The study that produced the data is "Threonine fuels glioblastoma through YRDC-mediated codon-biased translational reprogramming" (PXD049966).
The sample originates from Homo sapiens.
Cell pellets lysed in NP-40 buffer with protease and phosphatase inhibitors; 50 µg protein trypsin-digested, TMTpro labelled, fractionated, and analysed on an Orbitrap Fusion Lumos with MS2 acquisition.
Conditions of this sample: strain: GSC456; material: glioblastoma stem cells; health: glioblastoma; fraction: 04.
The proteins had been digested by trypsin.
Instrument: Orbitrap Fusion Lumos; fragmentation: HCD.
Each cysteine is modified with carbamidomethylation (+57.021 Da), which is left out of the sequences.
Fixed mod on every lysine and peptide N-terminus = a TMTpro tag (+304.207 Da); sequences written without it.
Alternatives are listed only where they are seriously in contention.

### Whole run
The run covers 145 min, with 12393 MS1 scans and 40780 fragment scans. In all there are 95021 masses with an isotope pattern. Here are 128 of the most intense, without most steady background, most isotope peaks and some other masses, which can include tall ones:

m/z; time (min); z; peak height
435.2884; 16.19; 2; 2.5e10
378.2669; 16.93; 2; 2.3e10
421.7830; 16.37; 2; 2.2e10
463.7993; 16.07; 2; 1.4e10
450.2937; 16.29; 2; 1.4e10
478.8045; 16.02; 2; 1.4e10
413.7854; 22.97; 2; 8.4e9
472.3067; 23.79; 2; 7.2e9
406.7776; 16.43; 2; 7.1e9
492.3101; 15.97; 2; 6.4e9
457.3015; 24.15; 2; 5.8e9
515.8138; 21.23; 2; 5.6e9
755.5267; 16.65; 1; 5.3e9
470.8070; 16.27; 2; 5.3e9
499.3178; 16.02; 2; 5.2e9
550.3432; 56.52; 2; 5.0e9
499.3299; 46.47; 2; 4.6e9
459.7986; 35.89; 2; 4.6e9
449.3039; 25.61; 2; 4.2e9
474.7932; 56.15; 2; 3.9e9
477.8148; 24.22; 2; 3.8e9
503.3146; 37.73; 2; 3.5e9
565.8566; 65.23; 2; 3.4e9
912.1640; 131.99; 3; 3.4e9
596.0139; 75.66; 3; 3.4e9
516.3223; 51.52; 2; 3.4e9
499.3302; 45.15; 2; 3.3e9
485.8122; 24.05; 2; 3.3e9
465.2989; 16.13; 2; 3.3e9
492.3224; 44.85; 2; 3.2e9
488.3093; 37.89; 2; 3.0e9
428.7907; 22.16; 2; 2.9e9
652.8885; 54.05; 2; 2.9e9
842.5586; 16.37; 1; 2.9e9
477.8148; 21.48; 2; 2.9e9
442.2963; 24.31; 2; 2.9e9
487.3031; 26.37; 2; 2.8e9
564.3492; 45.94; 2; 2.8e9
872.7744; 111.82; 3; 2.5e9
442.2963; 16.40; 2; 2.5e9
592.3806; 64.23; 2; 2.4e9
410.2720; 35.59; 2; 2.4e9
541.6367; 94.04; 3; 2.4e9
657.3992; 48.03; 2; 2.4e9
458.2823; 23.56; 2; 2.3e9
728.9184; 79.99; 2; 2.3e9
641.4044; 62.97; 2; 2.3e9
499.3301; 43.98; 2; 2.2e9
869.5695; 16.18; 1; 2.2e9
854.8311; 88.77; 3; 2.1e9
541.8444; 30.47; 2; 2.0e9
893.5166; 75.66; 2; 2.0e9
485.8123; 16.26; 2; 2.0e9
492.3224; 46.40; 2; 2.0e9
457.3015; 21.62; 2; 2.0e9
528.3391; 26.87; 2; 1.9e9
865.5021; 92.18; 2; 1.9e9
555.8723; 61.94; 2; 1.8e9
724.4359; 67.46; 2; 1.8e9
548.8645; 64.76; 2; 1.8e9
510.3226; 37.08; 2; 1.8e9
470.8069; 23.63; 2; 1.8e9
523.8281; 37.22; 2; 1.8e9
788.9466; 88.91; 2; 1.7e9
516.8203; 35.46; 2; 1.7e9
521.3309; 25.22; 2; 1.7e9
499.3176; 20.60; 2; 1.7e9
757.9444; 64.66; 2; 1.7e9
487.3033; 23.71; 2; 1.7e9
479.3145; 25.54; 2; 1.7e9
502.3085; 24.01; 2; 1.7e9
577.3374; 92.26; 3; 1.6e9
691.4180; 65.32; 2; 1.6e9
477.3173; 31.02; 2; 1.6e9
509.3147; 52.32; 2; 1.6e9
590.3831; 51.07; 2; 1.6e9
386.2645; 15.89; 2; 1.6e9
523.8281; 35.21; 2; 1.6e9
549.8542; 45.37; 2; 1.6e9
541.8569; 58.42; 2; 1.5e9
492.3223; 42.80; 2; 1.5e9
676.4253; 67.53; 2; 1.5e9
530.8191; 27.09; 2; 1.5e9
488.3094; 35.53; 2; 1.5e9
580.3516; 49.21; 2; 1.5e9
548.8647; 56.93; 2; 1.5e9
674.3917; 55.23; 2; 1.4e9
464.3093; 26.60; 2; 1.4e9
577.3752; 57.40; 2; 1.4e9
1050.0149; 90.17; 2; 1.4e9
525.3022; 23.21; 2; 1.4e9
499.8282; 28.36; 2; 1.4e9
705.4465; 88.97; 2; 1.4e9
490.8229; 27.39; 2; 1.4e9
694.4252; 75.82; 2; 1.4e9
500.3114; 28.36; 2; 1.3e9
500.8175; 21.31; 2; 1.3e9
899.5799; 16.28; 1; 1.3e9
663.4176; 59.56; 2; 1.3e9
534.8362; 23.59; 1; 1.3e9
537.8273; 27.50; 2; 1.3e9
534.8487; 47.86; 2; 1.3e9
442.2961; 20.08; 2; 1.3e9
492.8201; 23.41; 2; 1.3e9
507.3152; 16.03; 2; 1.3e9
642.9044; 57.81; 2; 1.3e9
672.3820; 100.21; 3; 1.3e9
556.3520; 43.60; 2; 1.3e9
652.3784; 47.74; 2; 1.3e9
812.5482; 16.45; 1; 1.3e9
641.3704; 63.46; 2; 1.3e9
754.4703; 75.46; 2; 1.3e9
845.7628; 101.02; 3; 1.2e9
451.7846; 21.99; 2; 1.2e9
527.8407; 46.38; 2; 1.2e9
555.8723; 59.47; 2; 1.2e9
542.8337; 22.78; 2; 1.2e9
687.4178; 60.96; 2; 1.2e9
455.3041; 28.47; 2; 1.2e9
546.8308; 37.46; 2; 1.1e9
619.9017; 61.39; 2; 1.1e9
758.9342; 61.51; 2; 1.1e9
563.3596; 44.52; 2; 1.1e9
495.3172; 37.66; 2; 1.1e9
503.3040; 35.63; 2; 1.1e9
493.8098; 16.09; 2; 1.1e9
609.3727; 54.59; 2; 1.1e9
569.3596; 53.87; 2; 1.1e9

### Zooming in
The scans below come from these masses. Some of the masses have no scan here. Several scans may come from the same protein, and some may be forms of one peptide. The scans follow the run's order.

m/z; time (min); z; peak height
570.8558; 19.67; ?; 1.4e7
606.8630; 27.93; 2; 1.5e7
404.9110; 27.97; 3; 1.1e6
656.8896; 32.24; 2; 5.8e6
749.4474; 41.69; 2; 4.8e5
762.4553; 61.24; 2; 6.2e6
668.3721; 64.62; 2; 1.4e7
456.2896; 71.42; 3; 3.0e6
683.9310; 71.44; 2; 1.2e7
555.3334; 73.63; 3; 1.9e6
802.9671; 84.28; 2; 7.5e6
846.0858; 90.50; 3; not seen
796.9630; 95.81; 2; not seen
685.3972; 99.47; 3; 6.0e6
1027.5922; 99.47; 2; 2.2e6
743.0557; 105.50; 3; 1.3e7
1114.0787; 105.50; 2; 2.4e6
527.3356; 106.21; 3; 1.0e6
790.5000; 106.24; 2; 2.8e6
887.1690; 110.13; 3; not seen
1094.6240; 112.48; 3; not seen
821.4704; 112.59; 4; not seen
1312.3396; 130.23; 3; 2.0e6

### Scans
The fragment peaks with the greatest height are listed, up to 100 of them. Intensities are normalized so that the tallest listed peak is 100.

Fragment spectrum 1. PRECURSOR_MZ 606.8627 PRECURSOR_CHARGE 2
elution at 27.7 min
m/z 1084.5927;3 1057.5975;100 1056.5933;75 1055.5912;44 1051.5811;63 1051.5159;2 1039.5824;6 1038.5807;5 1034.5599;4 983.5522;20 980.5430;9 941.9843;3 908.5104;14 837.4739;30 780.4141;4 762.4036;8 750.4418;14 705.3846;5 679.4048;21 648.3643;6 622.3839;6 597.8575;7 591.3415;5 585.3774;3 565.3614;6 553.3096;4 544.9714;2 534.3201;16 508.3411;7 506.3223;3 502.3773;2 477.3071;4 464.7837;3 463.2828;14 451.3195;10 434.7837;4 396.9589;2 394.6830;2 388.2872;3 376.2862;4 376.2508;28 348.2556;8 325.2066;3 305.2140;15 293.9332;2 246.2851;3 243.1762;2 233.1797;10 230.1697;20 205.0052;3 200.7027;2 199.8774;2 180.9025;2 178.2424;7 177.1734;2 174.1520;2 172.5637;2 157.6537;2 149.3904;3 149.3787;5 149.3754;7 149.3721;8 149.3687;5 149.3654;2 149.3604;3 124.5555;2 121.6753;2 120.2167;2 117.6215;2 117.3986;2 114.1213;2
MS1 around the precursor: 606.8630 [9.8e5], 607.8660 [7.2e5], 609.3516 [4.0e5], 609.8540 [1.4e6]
What each peak is:
305.2140	tag ion
348.2556	a1
376.2508	b1
451.3195	y1
463.2828	b2
506.3223	a3
508.3411	y2
534.3201	b3
565.3614	y3
591.3415	b4
597.8575	parent-H2O 2+
622.3839	y4
648.3643	b5
679.4048	y5
705.3846	b6
750.4418	y6
762.4036	b7
837.4739	y7
Best candidate: ASAGGGGK
Certainty: 99%
From: Propionyl-CoA carboxylase alpha chain, mitochondrial (PCCA, P05165)

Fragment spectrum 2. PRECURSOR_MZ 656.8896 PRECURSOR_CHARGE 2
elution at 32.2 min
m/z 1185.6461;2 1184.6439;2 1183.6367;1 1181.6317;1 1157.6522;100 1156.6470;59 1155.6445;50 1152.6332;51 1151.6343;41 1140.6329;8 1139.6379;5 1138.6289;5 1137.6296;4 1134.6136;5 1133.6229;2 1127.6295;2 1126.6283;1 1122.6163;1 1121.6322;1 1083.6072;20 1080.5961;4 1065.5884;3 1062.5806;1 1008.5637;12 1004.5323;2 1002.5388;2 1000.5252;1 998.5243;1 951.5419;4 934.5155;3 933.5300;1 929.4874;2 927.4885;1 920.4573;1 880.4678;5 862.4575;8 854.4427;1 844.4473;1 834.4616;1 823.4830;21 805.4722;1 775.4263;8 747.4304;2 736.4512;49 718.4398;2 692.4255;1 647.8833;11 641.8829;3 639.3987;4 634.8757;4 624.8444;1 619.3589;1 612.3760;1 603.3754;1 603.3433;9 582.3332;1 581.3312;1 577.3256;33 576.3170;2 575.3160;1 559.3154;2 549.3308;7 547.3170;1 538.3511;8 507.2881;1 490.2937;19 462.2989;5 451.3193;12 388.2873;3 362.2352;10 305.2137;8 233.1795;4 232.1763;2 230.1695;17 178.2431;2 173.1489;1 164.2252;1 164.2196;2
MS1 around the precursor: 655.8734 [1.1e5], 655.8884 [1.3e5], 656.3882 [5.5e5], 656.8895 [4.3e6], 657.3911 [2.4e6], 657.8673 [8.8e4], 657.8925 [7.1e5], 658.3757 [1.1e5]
What each peak is:
305.2137	tag ion
362.2352	b1
451.3193	y1
462.2989	a2
490.2937	b2
538.3511	y2
549.3308	a3
559.3154	b3-H2O
577.3256	b3
639.3987	y3
647.8833	parent-H2O 2+
718.4398	y4-H2O
736.4512	y4
747.4304	a5
775.4263	b5
805.4722	y5-H2O
823.4830	y5
834.4616	a6
844.4473	b6-H2O
862.4575	b6
933.5300	y6-H2O
934.5155	y6-NH3
951.5419	y6
Best candidate: GQSPTSK
Certainty: 99%
From: Tyrosine-protein phosphatase non-receptor type 13 (PTPN13, Q12923)

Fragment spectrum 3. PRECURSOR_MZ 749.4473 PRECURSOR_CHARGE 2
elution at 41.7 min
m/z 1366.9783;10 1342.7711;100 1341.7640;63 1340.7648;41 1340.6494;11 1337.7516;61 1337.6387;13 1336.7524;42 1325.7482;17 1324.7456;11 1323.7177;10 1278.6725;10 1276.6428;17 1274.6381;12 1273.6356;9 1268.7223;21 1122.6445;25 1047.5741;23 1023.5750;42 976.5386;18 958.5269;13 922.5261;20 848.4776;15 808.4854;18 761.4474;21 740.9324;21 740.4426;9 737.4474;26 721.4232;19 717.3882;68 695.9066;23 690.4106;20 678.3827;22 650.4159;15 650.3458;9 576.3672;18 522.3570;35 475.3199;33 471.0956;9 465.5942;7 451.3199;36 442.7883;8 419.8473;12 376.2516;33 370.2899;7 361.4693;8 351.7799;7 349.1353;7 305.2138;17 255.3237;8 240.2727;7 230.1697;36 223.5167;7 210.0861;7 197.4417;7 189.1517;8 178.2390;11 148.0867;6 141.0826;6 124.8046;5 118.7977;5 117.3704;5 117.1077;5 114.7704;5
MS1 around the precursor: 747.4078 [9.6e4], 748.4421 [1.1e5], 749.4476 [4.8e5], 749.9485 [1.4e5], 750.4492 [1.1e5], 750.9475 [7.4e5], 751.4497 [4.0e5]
What each peak is:
305.2138	tag ion
376.2516	b1
451.3199	y1
475.3199	b2
522.3570	y2
576.3672	b3
650.4159	y3
690.4106	b4
737.4474	y4
740.4426	parent-H2O 2+
740.9324	parent-NH3 2+
761.4474	b5
808.4854	y5
848.4776	b6
922.5261	y6
958.5269	b7-H2O
976.5386	b7
1023.5750	y7
1047.5741	b8
1122.6445	y8
Best candidate: AVTNASQAK
Certainty: 99%
From: E3 ubiquitin-protein ligase SH3RF1 (SH3RF1, Q7Z6J0)

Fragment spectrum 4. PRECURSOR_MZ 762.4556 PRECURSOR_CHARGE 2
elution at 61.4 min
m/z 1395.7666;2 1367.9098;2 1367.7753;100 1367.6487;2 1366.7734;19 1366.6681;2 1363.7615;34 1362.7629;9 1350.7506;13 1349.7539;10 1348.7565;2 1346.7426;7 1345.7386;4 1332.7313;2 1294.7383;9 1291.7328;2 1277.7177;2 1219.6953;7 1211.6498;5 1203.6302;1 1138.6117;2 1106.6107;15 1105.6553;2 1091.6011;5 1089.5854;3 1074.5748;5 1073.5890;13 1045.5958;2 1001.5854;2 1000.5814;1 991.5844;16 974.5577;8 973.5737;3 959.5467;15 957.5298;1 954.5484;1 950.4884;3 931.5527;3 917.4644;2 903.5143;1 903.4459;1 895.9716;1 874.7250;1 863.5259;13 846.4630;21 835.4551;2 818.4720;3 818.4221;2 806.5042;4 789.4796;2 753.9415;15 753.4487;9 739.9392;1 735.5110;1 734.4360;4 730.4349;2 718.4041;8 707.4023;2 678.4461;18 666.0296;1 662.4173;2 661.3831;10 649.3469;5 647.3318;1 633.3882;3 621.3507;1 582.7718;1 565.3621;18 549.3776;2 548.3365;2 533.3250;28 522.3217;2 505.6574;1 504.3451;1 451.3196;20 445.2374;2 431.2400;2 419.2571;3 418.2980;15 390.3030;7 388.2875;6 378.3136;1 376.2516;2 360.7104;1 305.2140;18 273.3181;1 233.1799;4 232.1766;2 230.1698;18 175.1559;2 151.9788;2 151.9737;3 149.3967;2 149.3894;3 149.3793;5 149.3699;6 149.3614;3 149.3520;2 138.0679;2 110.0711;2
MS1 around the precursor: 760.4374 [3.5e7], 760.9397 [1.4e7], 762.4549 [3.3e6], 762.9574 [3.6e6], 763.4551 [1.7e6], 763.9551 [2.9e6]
What each peak is:
305.2140	tag ion
419.2571	b1
451.3196	y1
504.3451	a2
548.3365	y2-NH3
565.3621	y2
678.4461	y3
718.4041	b4
753.4487	parent-H2O 2+
753.9415	parent-NH3 2+
789.4796	y4-NH3
806.5042	y4
818.4720	a5
846.4630	b5
931.5527	a6
959.5467	b6
974.5577	y6-H2O
1045.5958	a7
1073.5890	b7
1105.6553	y7
Best candidate: NIGEQLNK
Certainty: 70%
Next best: NIEGQLNK [20%]
The order of two neighbouring residues is in doubt.
From: TRAF family member-associated NF-kappa-B activator (TANK, Q92844), if the peptide is right

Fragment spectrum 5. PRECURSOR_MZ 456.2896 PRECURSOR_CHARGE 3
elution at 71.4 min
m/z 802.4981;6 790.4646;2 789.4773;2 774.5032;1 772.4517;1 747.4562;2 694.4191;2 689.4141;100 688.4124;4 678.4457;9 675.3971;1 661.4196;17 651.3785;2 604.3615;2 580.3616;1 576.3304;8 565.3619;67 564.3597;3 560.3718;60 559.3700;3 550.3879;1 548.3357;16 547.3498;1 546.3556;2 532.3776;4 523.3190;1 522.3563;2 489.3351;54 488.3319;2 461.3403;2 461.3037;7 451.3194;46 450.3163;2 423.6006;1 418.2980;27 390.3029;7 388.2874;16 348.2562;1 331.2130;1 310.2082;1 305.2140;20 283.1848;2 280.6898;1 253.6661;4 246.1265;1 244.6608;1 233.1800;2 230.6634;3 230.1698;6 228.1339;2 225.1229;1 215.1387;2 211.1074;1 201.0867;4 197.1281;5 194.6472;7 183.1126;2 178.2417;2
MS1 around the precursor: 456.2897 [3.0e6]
What each peak is:
201.0867	internal AE
228.1339	internal LN
283.1848	y2 2+
305.2140	tag ion
331.2130	y3-NH3 2+
390.3029	a1
418.2980	b1
451.3194	y1
461.3403	a2
489.3351	b2
532.3776	a3
547.3498	y2-H2O
548.3357	y2-NH3
560.3718	b3
565.3619	y2
661.4196	y3-NH3
678.4457	y3
689.4141	b4
774.5032	a5
789.4773	y4-H2O
790.4646	y4-NH3
802.4981	b5
Best candidate: LAAELNK
Certainty: 99%
From: Propionyl-CoA carboxylase alpha chain, mitochondrial (PCCA, P05165) (or a close relative)

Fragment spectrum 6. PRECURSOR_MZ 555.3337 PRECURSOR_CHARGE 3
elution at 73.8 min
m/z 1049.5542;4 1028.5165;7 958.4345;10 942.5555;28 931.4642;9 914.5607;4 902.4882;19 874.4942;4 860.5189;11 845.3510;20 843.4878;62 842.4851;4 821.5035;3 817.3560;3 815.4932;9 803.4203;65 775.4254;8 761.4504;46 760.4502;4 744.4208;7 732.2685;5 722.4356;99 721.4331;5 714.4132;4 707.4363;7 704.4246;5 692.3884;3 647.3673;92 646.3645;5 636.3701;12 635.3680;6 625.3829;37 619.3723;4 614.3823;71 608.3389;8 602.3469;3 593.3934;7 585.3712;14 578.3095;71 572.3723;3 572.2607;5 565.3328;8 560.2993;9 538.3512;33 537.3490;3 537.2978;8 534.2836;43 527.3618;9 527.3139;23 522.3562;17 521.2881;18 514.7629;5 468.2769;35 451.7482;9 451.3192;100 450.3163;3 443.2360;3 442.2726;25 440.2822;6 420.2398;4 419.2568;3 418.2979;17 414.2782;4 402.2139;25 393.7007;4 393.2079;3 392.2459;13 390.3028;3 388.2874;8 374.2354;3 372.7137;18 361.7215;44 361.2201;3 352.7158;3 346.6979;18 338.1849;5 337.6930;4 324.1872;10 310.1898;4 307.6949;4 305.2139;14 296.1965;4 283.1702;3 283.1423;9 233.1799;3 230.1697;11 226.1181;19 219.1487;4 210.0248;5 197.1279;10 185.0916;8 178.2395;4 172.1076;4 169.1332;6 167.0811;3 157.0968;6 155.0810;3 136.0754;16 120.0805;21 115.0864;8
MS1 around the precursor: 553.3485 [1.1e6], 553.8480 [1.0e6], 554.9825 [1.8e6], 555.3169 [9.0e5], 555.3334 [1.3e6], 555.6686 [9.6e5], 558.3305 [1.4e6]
What each peak is:
296.1965	internal PVV
305.2139	tag ion
352.7158	y4-H2O 2+
361.7215	y4 2+
419.2568	b1
451.3192	y1
534.2836	b2
538.3512	y2
619.3723	a3
625.3829	y3
647.3673	b3
704.4246	y4-H2O
722.4356	y4
744.4208	b4
815.4932	a5
821.5035	y5
843.4878	b5
914.5607	a6
942.5555	b6
Best candidate: NDLPVVPSSK
Certainty: 99%
From: Tyrosine-protein phosphatase non-receptor type 13 (PTPN13, Q12923)

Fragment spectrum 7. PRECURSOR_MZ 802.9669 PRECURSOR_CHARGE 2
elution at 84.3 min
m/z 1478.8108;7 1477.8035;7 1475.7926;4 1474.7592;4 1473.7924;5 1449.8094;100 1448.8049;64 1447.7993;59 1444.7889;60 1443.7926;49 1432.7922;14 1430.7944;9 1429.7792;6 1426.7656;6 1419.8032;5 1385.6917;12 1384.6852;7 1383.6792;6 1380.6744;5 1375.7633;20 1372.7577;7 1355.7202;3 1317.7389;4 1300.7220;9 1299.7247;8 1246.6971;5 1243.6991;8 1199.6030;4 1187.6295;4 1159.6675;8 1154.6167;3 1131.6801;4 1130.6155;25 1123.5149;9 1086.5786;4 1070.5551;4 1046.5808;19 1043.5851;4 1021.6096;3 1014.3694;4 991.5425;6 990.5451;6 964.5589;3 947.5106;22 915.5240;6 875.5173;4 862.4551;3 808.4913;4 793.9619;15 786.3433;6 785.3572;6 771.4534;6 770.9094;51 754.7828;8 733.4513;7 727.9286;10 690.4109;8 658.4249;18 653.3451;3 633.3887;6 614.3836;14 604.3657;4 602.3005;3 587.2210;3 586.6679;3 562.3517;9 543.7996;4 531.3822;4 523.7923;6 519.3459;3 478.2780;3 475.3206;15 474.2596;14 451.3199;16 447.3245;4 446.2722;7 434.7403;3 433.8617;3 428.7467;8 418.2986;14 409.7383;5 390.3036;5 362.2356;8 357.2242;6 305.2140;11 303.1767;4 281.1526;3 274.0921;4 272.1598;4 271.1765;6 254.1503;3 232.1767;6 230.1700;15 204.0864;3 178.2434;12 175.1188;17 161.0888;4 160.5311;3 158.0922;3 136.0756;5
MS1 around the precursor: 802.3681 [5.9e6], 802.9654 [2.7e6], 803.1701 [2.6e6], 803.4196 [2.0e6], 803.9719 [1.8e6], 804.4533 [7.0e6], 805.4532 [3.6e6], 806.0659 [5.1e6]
What each peak is:
158.0922	y1-NH3
175.1188	y1
254.1503	internal ISA-H2O
271.1765	y2-NH3
272.1598	internal ISA
305.2140	tag ion
362.2356	b1
446.2722	y4
447.3245	a2
475.3206	b2
562.3517	b3
658.4249	y6
690.4109	b4
793.9619	parent-H2O 2+
915.5240	y8
947.5106	b6
1043.5851	y9
1046.5808	b7
1130.6155	y10
1159.6675	b8
1243.6991	y11
1246.6971	b9
1299.7247	b10-H2O
1300.7220	b10-H2O iso1
1317.7389	b10
Best candidate: GLSQQEVISALR
Certainty: 99%
From: Tyrosine-protein phosphatase non-receptor type 13 (PTPN13, Q12923)

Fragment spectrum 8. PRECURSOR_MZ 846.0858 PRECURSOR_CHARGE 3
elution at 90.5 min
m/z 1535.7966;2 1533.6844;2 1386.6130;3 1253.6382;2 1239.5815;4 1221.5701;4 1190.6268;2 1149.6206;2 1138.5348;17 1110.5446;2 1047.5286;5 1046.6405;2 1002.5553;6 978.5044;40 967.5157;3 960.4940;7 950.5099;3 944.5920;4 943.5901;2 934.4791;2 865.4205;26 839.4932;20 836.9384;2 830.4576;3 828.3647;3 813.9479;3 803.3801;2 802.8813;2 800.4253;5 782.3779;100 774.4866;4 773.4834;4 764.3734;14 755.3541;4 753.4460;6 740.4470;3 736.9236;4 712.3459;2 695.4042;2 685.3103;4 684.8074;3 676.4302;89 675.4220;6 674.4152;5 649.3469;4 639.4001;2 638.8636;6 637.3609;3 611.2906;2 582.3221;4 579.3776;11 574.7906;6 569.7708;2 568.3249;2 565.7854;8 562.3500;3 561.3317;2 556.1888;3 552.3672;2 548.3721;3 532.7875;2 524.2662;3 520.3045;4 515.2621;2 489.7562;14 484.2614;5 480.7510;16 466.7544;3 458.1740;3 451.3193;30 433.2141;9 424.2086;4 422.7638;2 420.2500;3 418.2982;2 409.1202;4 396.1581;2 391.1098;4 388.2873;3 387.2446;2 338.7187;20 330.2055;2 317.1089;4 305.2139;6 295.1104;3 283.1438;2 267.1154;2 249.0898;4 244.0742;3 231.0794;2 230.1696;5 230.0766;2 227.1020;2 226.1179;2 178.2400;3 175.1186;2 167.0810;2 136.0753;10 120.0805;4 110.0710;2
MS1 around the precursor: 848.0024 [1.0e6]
What each peak is:
120.0805	imm F
136.0753	imm Y
226.1179	internal PQ
231.0794	internal TM(+15.99)-H2O
249.0898	internal TM(+15.99)
267.1154	internal M(+15.99)F-CO
295.1104	internal M(+15.99)F
305.2139	tag ion
330.2055	y3-NH3 2+
338.7187	y3 2+
391.1098	internal CTM(+15.99)-H2O
396.1581	internal TM(+15.99)F
409.1202	internal CTM(+15.99)
420.2500	y4 2+
451.3193	y1
458.1740	internal M(+15.99)FY
520.3045	b2
556.1888	internal CTM(+15.99)F
562.3500	y2-NH3
579.3776	y2
649.3469	b3
676.4302	y3
764.3734	b4
839.4932	y4
865.4205	b5
950.5099	a6
960.4940	b6-H2O
978.5044	b6
1002.5553	y5
1110.5446	a7
1138.5348	b7
1149.6206	y6
1221.5701	b8-H2O
1239.5815	b8
1386.6130	b9
1533.6844	b10
Best candidate: SQEDTICTM(+15.99)FYYPQK as its M+1 isotope
Certainty: 99%
From: Tyrosine-protein phosphatase non-receptor type 13 (PTPN13, Q12923)

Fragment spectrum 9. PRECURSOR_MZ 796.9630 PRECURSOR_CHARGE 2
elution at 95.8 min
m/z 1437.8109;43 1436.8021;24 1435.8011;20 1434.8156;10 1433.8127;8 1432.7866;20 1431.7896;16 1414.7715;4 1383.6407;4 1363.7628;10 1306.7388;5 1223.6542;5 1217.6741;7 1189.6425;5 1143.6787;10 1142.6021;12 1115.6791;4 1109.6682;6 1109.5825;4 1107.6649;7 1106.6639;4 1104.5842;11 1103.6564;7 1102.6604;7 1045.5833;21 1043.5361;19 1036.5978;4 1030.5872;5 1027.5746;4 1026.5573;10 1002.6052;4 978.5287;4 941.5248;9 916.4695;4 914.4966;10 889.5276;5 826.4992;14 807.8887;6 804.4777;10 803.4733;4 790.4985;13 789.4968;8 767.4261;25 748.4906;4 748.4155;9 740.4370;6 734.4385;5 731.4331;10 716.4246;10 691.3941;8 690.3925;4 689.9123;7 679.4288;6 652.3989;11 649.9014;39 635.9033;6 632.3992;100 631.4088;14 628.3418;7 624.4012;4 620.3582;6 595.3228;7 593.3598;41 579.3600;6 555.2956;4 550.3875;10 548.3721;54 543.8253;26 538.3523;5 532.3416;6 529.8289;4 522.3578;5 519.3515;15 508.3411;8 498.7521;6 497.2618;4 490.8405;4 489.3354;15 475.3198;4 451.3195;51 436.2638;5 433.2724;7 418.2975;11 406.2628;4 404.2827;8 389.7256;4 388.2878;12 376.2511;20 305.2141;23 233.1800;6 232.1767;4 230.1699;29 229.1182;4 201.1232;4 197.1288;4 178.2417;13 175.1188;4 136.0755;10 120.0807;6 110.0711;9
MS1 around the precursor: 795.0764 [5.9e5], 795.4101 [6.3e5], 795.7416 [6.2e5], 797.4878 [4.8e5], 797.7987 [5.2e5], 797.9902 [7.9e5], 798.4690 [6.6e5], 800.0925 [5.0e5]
What each peak is:
120.0807	imm F
136.0755	imm Y
305.2141	tag ion
376.2511	b1
451.3195	y1
489.3354	b2
550.3875	y2
624.4012	a3
652.3989	b3
679.4288	y3
767.4261	b4
826.4992	y4
914.4966	b5
941.5248	y5
1043.5361	b6
1104.5842	y6
1142.6021	b7
1217.6741	y7
Best candidate: ALYDFEVK
Certainty: 99%
From: E3 ubiquitin-protein ligase SH3RF1 (SH3RF1, Q7Z6J0)

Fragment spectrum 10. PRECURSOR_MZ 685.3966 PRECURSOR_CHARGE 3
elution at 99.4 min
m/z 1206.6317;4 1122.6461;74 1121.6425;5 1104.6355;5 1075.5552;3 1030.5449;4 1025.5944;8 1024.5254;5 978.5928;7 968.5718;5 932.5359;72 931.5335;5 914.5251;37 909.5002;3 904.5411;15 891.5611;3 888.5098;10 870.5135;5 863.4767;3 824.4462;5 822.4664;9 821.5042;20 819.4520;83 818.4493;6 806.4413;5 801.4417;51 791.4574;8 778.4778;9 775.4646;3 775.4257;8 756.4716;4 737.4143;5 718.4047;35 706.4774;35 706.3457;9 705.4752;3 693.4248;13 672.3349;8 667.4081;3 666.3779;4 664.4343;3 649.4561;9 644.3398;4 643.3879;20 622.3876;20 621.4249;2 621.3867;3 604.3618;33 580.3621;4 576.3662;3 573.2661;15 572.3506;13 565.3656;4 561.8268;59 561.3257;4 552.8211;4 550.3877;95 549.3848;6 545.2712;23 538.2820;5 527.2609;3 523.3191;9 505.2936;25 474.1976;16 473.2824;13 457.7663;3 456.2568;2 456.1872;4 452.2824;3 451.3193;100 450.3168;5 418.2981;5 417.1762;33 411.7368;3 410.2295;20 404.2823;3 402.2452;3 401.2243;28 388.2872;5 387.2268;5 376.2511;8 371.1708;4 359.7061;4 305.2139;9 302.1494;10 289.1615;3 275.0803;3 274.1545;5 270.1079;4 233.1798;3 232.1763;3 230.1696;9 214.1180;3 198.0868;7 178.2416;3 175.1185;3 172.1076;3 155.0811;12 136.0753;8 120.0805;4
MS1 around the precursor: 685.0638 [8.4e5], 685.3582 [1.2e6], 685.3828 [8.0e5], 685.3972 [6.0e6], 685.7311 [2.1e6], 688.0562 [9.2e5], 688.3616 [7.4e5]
What each peak is:
120.0805	imm F
155.0811	internal PG
214.1180	internal VN
302.1494	internal PGF
305.2139	tag ion
376.2511	b1
417.1762	internal PGFD
451.3193	y1
474.1976	internal PGFDG
505.2936	b2
550.3877	y2
552.8211	y8-H2O 2+
561.8268	y8 2+
573.2661	internal PGFDGV
576.3662	a3
604.3618	b3
649.4561	y3
706.4774	y4
718.4047	b4
791.4574	a5
801.4417	b5-H2O
819.4520	b5
821.5042	y5
904.5411	a6
914.5251	b6-H2O
932.5359	b6
968.5718	y6
1025.5944	y7
1104.6355	y8-H2O
1122.6461	y8
Best candidate: AEVNTIPGFDGVVK
Certainty: 99%
From: Propionyl-CoA carboxylase alpha chain, mitochondrial (PCCA, P05165)

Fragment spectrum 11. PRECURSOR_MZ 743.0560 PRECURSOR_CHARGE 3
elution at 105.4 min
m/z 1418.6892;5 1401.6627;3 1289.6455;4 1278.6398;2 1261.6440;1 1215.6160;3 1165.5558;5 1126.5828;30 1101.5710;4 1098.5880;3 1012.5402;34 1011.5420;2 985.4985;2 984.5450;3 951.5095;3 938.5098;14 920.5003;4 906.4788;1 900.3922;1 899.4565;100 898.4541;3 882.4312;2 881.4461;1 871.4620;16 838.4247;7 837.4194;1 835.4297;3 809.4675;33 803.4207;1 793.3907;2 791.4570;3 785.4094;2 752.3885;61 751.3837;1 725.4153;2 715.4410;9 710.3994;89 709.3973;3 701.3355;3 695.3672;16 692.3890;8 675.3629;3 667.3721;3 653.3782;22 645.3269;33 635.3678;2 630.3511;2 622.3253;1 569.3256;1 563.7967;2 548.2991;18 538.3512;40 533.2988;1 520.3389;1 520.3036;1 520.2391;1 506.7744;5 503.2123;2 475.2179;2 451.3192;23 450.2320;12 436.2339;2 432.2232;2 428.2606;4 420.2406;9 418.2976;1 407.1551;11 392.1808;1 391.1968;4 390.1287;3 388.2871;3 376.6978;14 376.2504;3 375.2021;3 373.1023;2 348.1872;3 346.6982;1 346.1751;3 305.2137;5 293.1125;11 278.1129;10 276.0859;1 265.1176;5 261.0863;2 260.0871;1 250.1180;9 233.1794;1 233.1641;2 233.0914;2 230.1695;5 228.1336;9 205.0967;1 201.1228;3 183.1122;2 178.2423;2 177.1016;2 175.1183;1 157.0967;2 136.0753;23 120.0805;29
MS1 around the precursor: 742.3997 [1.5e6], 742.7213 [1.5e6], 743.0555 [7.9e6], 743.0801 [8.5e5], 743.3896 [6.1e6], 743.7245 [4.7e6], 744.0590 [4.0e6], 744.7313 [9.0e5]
What each peak is:
120.0805	imm F
136.0753	imm Y
157.0967	internal VG
177.1016	internal FG-CO
205.0967	internal FG
228.1336	internal IN
250.1180	internal NY-CO
260.0871	internal GDS
265.1176	internal YE-CO
278.1129	internal NY
293.1125	internal YE
305.2137	tag ion
346.6982	y4-H2O 2+
375.2021	internal FIN
391.1968	internal INY
392.1808	internal YEV
407.1551	internal NYE
420.2406	b1
432.2232	internal GFIN
451.3192	y1
520.2391	internal INYE
520.3036	a2
520.3389	y2-H2O
538.3512	y2
548.2991	b2
635.3678	y3-H2O
653.3782	y3
667.3721	a3
692.3890	y4-H2O
695.3672	b3
710.3994	y4
752.3885	b4
791.4570	y5-H2O
809.4675	y5
871.4620	a5
881.4461	b5-H2O
882.4312	b5-NH3
899.4565	b5
920.5003	y6-H2O
938.5098	y6
984.5450	a6
1012.5402	b6
1098.5880	a7
1101.5710	y7
1126.5828	b7
1215.6160	y8
1261.6440	a8
1289.6455	b8
1401.6627	b9-NH3
1418.6892	b9
Best candidate: DQFGFINYEVGDSK
Certainty: 99%
From: Cold shock domain-containing protein E1 (CSDE1, O75534)

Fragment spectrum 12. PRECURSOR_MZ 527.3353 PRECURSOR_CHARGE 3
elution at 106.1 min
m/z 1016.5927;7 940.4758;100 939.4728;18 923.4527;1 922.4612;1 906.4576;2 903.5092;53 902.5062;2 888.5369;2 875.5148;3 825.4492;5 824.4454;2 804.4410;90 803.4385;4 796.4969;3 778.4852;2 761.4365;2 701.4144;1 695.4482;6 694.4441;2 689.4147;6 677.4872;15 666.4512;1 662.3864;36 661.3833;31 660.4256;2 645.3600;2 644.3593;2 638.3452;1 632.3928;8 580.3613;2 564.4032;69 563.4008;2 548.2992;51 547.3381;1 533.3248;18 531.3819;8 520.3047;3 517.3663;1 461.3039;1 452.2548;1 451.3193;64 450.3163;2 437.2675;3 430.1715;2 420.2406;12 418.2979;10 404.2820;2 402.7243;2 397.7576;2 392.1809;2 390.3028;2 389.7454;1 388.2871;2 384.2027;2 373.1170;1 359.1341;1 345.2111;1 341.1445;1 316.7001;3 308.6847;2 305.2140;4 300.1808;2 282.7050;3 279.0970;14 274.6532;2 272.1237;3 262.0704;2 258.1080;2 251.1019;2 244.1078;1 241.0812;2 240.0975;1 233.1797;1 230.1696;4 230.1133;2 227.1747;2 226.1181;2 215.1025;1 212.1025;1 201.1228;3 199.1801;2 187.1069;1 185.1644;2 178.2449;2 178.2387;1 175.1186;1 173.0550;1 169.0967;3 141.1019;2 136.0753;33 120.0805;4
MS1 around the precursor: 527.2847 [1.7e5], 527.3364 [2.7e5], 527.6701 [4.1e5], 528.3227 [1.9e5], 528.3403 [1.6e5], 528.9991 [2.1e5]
What each peak is:
173.0550	internal GD
187.1069	internal DV-CO
199.1801	internal IL-CO
215.1025	internal DV
227.1747	internal IL
272.1237	internal DVG
282.7050	y2 2+
305.2140	tag ion
390.3028	a1
418.2979	b1
451.3193	y1
533.3248	b2
564.4032	y2
632.3928	b3
677.4872	y3
689.4147	b4
804.4410	b5
875.5148	a6
903.5092	b6
1016.5927	b7
Best candidate: IDVGDVILK
Certainty: 99%
From: Tyrosine-protein phosphatase non-receptor type 13 (PTPN13, Q12923)

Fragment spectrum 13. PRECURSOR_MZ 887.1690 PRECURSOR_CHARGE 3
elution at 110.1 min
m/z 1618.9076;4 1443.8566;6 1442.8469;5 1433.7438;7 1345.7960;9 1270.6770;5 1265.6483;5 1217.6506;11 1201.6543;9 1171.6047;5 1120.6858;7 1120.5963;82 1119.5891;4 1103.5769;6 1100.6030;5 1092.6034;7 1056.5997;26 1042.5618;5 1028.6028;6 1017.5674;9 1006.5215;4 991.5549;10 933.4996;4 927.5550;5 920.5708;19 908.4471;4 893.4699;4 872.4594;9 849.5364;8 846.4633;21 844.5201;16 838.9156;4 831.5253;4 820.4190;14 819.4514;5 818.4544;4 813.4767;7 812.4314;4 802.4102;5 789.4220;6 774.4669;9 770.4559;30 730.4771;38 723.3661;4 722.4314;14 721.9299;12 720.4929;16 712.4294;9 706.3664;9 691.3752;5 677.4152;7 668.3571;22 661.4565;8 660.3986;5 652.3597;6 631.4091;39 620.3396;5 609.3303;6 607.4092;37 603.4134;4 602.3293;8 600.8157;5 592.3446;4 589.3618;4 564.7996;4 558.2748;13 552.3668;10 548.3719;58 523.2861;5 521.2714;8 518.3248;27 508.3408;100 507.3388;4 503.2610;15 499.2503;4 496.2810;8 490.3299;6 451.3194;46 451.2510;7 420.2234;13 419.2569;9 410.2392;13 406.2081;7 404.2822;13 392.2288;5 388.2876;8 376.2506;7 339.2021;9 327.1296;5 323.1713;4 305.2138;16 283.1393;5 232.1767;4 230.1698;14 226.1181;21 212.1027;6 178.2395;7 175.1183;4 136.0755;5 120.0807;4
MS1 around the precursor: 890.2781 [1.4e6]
What each peak is:
226.1181	internal PQ
305.2138	tag ion
323.1713	internal PPQ
419.2569	b1
420.2234	internal PPPQ
451.3194	y1
490.3299	a2
508.3408	y2
518.3248	b2
521.2714	internal PPPQT
523.2861	internal PPQTV
603.4134	a3
607.4092	y3
620.3396	internal PPPQTV
631.4091	b3
720.4929	y4
721.9299	y11 2+
722.4314	y11 2+ iso1
730.4771	b4
770.4559	y12 2+
831.5253	y5-H2O
844.5201	b5
849.5364	y5
920.5708	y6
927.5550	b6-CH4SO
991.5549	b6
1056.5997	b7-CH4SO
1092.6034	a7
1103.5769	b7-NH3
1120.5963	b7
1120.6858	y8
1217.6506	b8
1345.7960	y10
1442.8469	y11
1443.8566	y11 iso1
Best candidate: NVIVNM(+15.99)EPPPQTVAELVGK
Certainty: 99%
From: Tyrosine-protein phosphatase non-receptor type 13 (PTPN13, Q12923)

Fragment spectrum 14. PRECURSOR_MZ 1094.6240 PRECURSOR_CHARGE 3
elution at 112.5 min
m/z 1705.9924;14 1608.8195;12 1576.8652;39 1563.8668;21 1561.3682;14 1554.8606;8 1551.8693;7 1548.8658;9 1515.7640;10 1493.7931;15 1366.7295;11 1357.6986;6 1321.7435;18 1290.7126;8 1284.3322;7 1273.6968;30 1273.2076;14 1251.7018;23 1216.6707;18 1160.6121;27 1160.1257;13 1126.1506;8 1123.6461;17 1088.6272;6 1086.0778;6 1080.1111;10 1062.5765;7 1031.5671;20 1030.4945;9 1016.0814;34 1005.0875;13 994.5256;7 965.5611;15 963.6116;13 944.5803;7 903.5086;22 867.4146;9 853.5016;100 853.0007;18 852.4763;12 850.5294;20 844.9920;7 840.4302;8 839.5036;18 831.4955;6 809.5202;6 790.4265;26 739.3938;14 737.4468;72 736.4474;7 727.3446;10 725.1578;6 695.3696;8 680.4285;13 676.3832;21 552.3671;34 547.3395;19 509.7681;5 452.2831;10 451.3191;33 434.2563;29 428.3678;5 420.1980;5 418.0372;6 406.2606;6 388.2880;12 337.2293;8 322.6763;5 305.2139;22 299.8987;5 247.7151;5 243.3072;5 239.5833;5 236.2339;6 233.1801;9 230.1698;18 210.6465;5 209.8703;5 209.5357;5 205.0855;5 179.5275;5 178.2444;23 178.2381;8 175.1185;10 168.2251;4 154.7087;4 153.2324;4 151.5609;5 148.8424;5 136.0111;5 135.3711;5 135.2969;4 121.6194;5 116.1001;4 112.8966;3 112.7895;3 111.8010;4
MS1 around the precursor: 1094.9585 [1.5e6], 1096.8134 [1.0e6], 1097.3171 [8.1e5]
What each peak is:
305.2139	tag ion
406.2606	a1
434.2563	b1
451.3191	y1
547.3395	b2
552.3671	y2
676.3832	b3
680.4285	y3
727.3446	internal PLDQCL
737.4468	y4
790.4265	b4
844.9920	b9-NH3 2+
850.5294	y5
853.5016	b9 2+
903.5086	b5
963.6116	y6
1005.0875	y12 2+
1016.0814	b12 2+
1031.5671	b6
1080.1111	b13 2+
1088.6272	parent-H2O 3+
1123.6461	y7
1126.1506	y14 2+
1160.1257	b14 2+
1160.6121	b7
1216.6707	b15 2+
1251.7018	y8
1273.2076	b16 2+
1273.6968	b8
1366.7295	y9
1576.8652	y11
1705.9924	b9
Best candidate: ELENLQELKPLDQCLIGQTK
Certainty: 99%
From: Tyrosine-protein phosphatase non-receptor type 13 (PTPN13, Q12923)

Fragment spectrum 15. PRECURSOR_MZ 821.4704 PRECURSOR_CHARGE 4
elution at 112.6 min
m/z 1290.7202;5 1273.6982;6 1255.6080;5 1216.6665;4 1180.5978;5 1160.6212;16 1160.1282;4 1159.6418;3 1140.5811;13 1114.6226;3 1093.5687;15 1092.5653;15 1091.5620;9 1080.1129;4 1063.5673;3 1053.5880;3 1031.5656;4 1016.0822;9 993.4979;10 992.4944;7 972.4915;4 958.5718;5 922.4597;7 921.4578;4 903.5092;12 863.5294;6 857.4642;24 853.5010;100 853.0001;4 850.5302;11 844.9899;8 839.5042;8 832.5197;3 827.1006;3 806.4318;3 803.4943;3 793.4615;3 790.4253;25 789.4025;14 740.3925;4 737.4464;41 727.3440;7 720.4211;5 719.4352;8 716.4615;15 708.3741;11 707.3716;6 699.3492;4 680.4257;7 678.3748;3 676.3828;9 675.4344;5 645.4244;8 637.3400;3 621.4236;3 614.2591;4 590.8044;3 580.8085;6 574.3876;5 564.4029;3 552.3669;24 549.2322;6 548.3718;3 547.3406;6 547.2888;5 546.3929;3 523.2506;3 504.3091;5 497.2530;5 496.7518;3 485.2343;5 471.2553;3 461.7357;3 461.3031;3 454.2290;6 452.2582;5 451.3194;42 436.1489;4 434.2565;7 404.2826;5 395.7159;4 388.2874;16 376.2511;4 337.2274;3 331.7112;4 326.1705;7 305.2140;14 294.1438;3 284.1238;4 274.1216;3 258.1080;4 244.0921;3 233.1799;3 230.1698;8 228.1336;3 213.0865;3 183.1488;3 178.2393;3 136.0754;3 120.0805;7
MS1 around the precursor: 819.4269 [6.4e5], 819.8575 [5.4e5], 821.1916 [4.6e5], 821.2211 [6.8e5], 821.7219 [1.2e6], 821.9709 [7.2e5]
What each peak is:
228.1336	internal NL
244.0921	internal EN
258.1080	internal QE
274.1216	internal CL
305.2140	tag ion
326.1705	internal PLD
331.7112	y3-H2O 2+
434.2565	b1
451.3194	y1
454.2290	internal PLDQ
485.2343	internal ENLQ
546.3929	internal LK
547.3406	b2
552.3669	y2
614.2591	internal PLDQC
675.4344	internal ELK
676.3828	b3
680.4257	y3
719.4352	y4-H2O
720.4211	y4-NH3
727.3440	internal PLDQCL
737.4464	y4
790.4253	b4
803.4943	internal QELK
832.5197	y5-H2O
844.9899	b9-NH3 2+
850.5302	y5
853.5010	b9 2+
903.5092	b5
958.5718	b11 2+
1016.0822	b12 2+
1031.5656	b6
1080.1129	b13 2+
1160.1282	b14 2+
1160.6212	b14 2+ iso1
1216.6665	b15 2+
1273.6982	b8
Best candidate: ELENLQELKPLDQCLIGQTK as its M+1 isotope
Certainty: 99%
From: Tyrosine-protein phosphatase non-receptor type 13 (PTPN13, Q12923)

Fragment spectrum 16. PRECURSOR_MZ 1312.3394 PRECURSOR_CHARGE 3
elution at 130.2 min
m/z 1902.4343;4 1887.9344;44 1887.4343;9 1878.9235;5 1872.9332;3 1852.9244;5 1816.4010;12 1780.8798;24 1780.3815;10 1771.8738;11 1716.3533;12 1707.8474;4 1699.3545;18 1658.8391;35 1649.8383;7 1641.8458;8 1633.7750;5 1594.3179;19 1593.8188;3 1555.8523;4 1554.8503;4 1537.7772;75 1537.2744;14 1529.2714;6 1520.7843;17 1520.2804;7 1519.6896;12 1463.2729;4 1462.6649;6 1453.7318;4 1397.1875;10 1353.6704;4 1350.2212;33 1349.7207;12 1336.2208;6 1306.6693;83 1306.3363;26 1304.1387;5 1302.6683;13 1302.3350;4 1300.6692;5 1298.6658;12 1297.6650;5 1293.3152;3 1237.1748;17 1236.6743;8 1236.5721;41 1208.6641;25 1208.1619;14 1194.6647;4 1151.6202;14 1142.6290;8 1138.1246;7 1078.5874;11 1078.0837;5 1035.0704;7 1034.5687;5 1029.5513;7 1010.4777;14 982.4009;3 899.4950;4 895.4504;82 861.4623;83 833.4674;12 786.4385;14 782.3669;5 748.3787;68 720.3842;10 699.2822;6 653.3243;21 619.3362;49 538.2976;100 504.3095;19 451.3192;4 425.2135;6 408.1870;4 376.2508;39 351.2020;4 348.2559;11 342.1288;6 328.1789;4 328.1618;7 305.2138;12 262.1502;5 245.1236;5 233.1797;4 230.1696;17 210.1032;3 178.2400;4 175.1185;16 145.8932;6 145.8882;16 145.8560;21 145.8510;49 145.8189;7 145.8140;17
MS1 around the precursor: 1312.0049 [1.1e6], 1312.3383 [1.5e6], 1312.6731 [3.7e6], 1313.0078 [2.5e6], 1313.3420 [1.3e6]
What each peak is:
175.1185	y1
245.1236	y2-NH3
262.1502	y2
305.2138	tag ion
342.1288	internal PED
348.2559	a1
376.2508	b1
408.1870	y3-NH3
425.2135	y3
504.3095	b2
538.2976	y4
619.3362	b3
653.3243	y5
699.2822	internal PEDLED
720.3842	a4
748.3787	b4
782.3669	y6
786.4385	b12 2+
833.4674	a5
861.4623	b5
895.4504	y7
899.4950	b14 2+
1010.4777	y8
1029.5513	b7
1035.0704	b17 2+
1078.5874	b18 2+
1142.6290	b8
1208.6641	b20 2+
1236.5721	y10
1237.1748	b21 2+
1304.1387	y23 2+
1306.3363	parent-H2O 3+
1306.6693	parent-NH3 3+
1350.2212	b23 2+
1353.6704	y24 2+
1397.1875	y25 2+
1453.7318	y26 2+
1462.6649	y12
1463.2729	b25 2+
1519.6896	y13
1520.7843	b26 2+
1529.2714	y28-NH3 2+
1537.7772	y28 2+
1554.8503	b12-NH3
1555.8523	b12-NH3 iso1
1594.3179	y29 2+
1641.8458	b28 2+
1649.8383	y30-H2O 2+
1658.8391	y30 2+
1699.3545	b29 2+
1707.8474	y31-NH3 2+
1716.3533	y31 2+
1771.8738	y32-NH3 2+
1780.3815	y32 2+
1780.8798	y32 2+ iso1
Best candidate: AQDEIPALSVSRPQ(+0.98)TGLSFLGPEPEDLEDLYSR
Certainty: 50%
Next best: AQDEIPALSVSRPQTGLSFLGPEPEDLEDLYSR as its M+1 isotope [10%]
The extra dalton could be deamidation or an isotope peak.
From: 26S proteasome regulatory subunit 6B (PSMC4, P43686), if the peptide is right

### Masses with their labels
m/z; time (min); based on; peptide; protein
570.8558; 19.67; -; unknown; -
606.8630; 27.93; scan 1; ASAGGGGK; PCCA
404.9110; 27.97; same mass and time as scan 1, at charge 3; ASAGGGGK; PCCA
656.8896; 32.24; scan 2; GQSPTSK; PTPN13
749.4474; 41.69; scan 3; AVTNASQAK; SH3RF1
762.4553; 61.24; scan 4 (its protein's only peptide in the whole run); NIGEQLNK (uncertain); TANK, if the peptide is right (rests on one peptide)
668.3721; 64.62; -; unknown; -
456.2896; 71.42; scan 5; LAAELNK; PCCA (or a close relative)
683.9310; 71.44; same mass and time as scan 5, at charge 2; LAAELNK; PCCA (or a close relative)
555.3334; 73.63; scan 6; NDLPVVPSSK; PTPN13
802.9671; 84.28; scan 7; GLSQQEVISALR; PTPN13
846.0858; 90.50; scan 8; SQEDTICTM(+15.99)FYYPQK as its M+1 isotope; PTPN13
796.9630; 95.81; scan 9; ALYDFEVK; SH3RF1
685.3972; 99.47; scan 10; AEVNTIPGFDGVVK; PCCA
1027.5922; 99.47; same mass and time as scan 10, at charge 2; AEVNTIPGFDGVVK; PCCA
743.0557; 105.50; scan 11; DQFGFINYEVGDSK; CSDE1
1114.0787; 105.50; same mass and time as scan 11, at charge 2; DQFGFINYEVGDSK; CSDE1
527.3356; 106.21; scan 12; IDVGDVILK; PTPN13
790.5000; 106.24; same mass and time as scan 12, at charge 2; IDVGDVILK; PTPN13
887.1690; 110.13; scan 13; NVIVNM(+15.99)EPPPQTVAELVGK; PTPN13
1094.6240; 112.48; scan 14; ELENLQELKPLDQCLIGQTK; PTPN13
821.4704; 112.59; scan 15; ELENLQELKPLDQCLIGQTK as its M+1 isotope; PTPN13
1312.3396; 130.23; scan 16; AQDEIPALSVSRPQ(+0.98)TGLSFLGPEPEDLEDLYSR (uncertain); PSMC4, if the peptide is right

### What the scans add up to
- Scans 1, 5 and 10: 3 peptides of Propionyl-CoA carboxylase alpha chain, mitochondrial (PCCA, P05165). These scans cover residues 187-200, 220-227 and 642-648 of its 728 residues. 1 of the peptides could also come from a close relative.
- Scans 2, 6, 7, 8, 12, 13, 14 and 15: 7 peptides of Tyrosine-protein phosphatase non-receptor type 13 (PTPN13, Q12923). These scans cover residues 984-1002, 1452-1458, 1548-1556, 1564-1575, 1699-1713, 1965-1974 and 2216-2235 of its 2485 residues.
- Scans 3 and 9: 2 peptides of E3 ubiquitin-protein ligase SH3RF1 (SH3RF1, Q7Z6J0). These scans cover residues 203-210 and 507-515 of its 888 residues.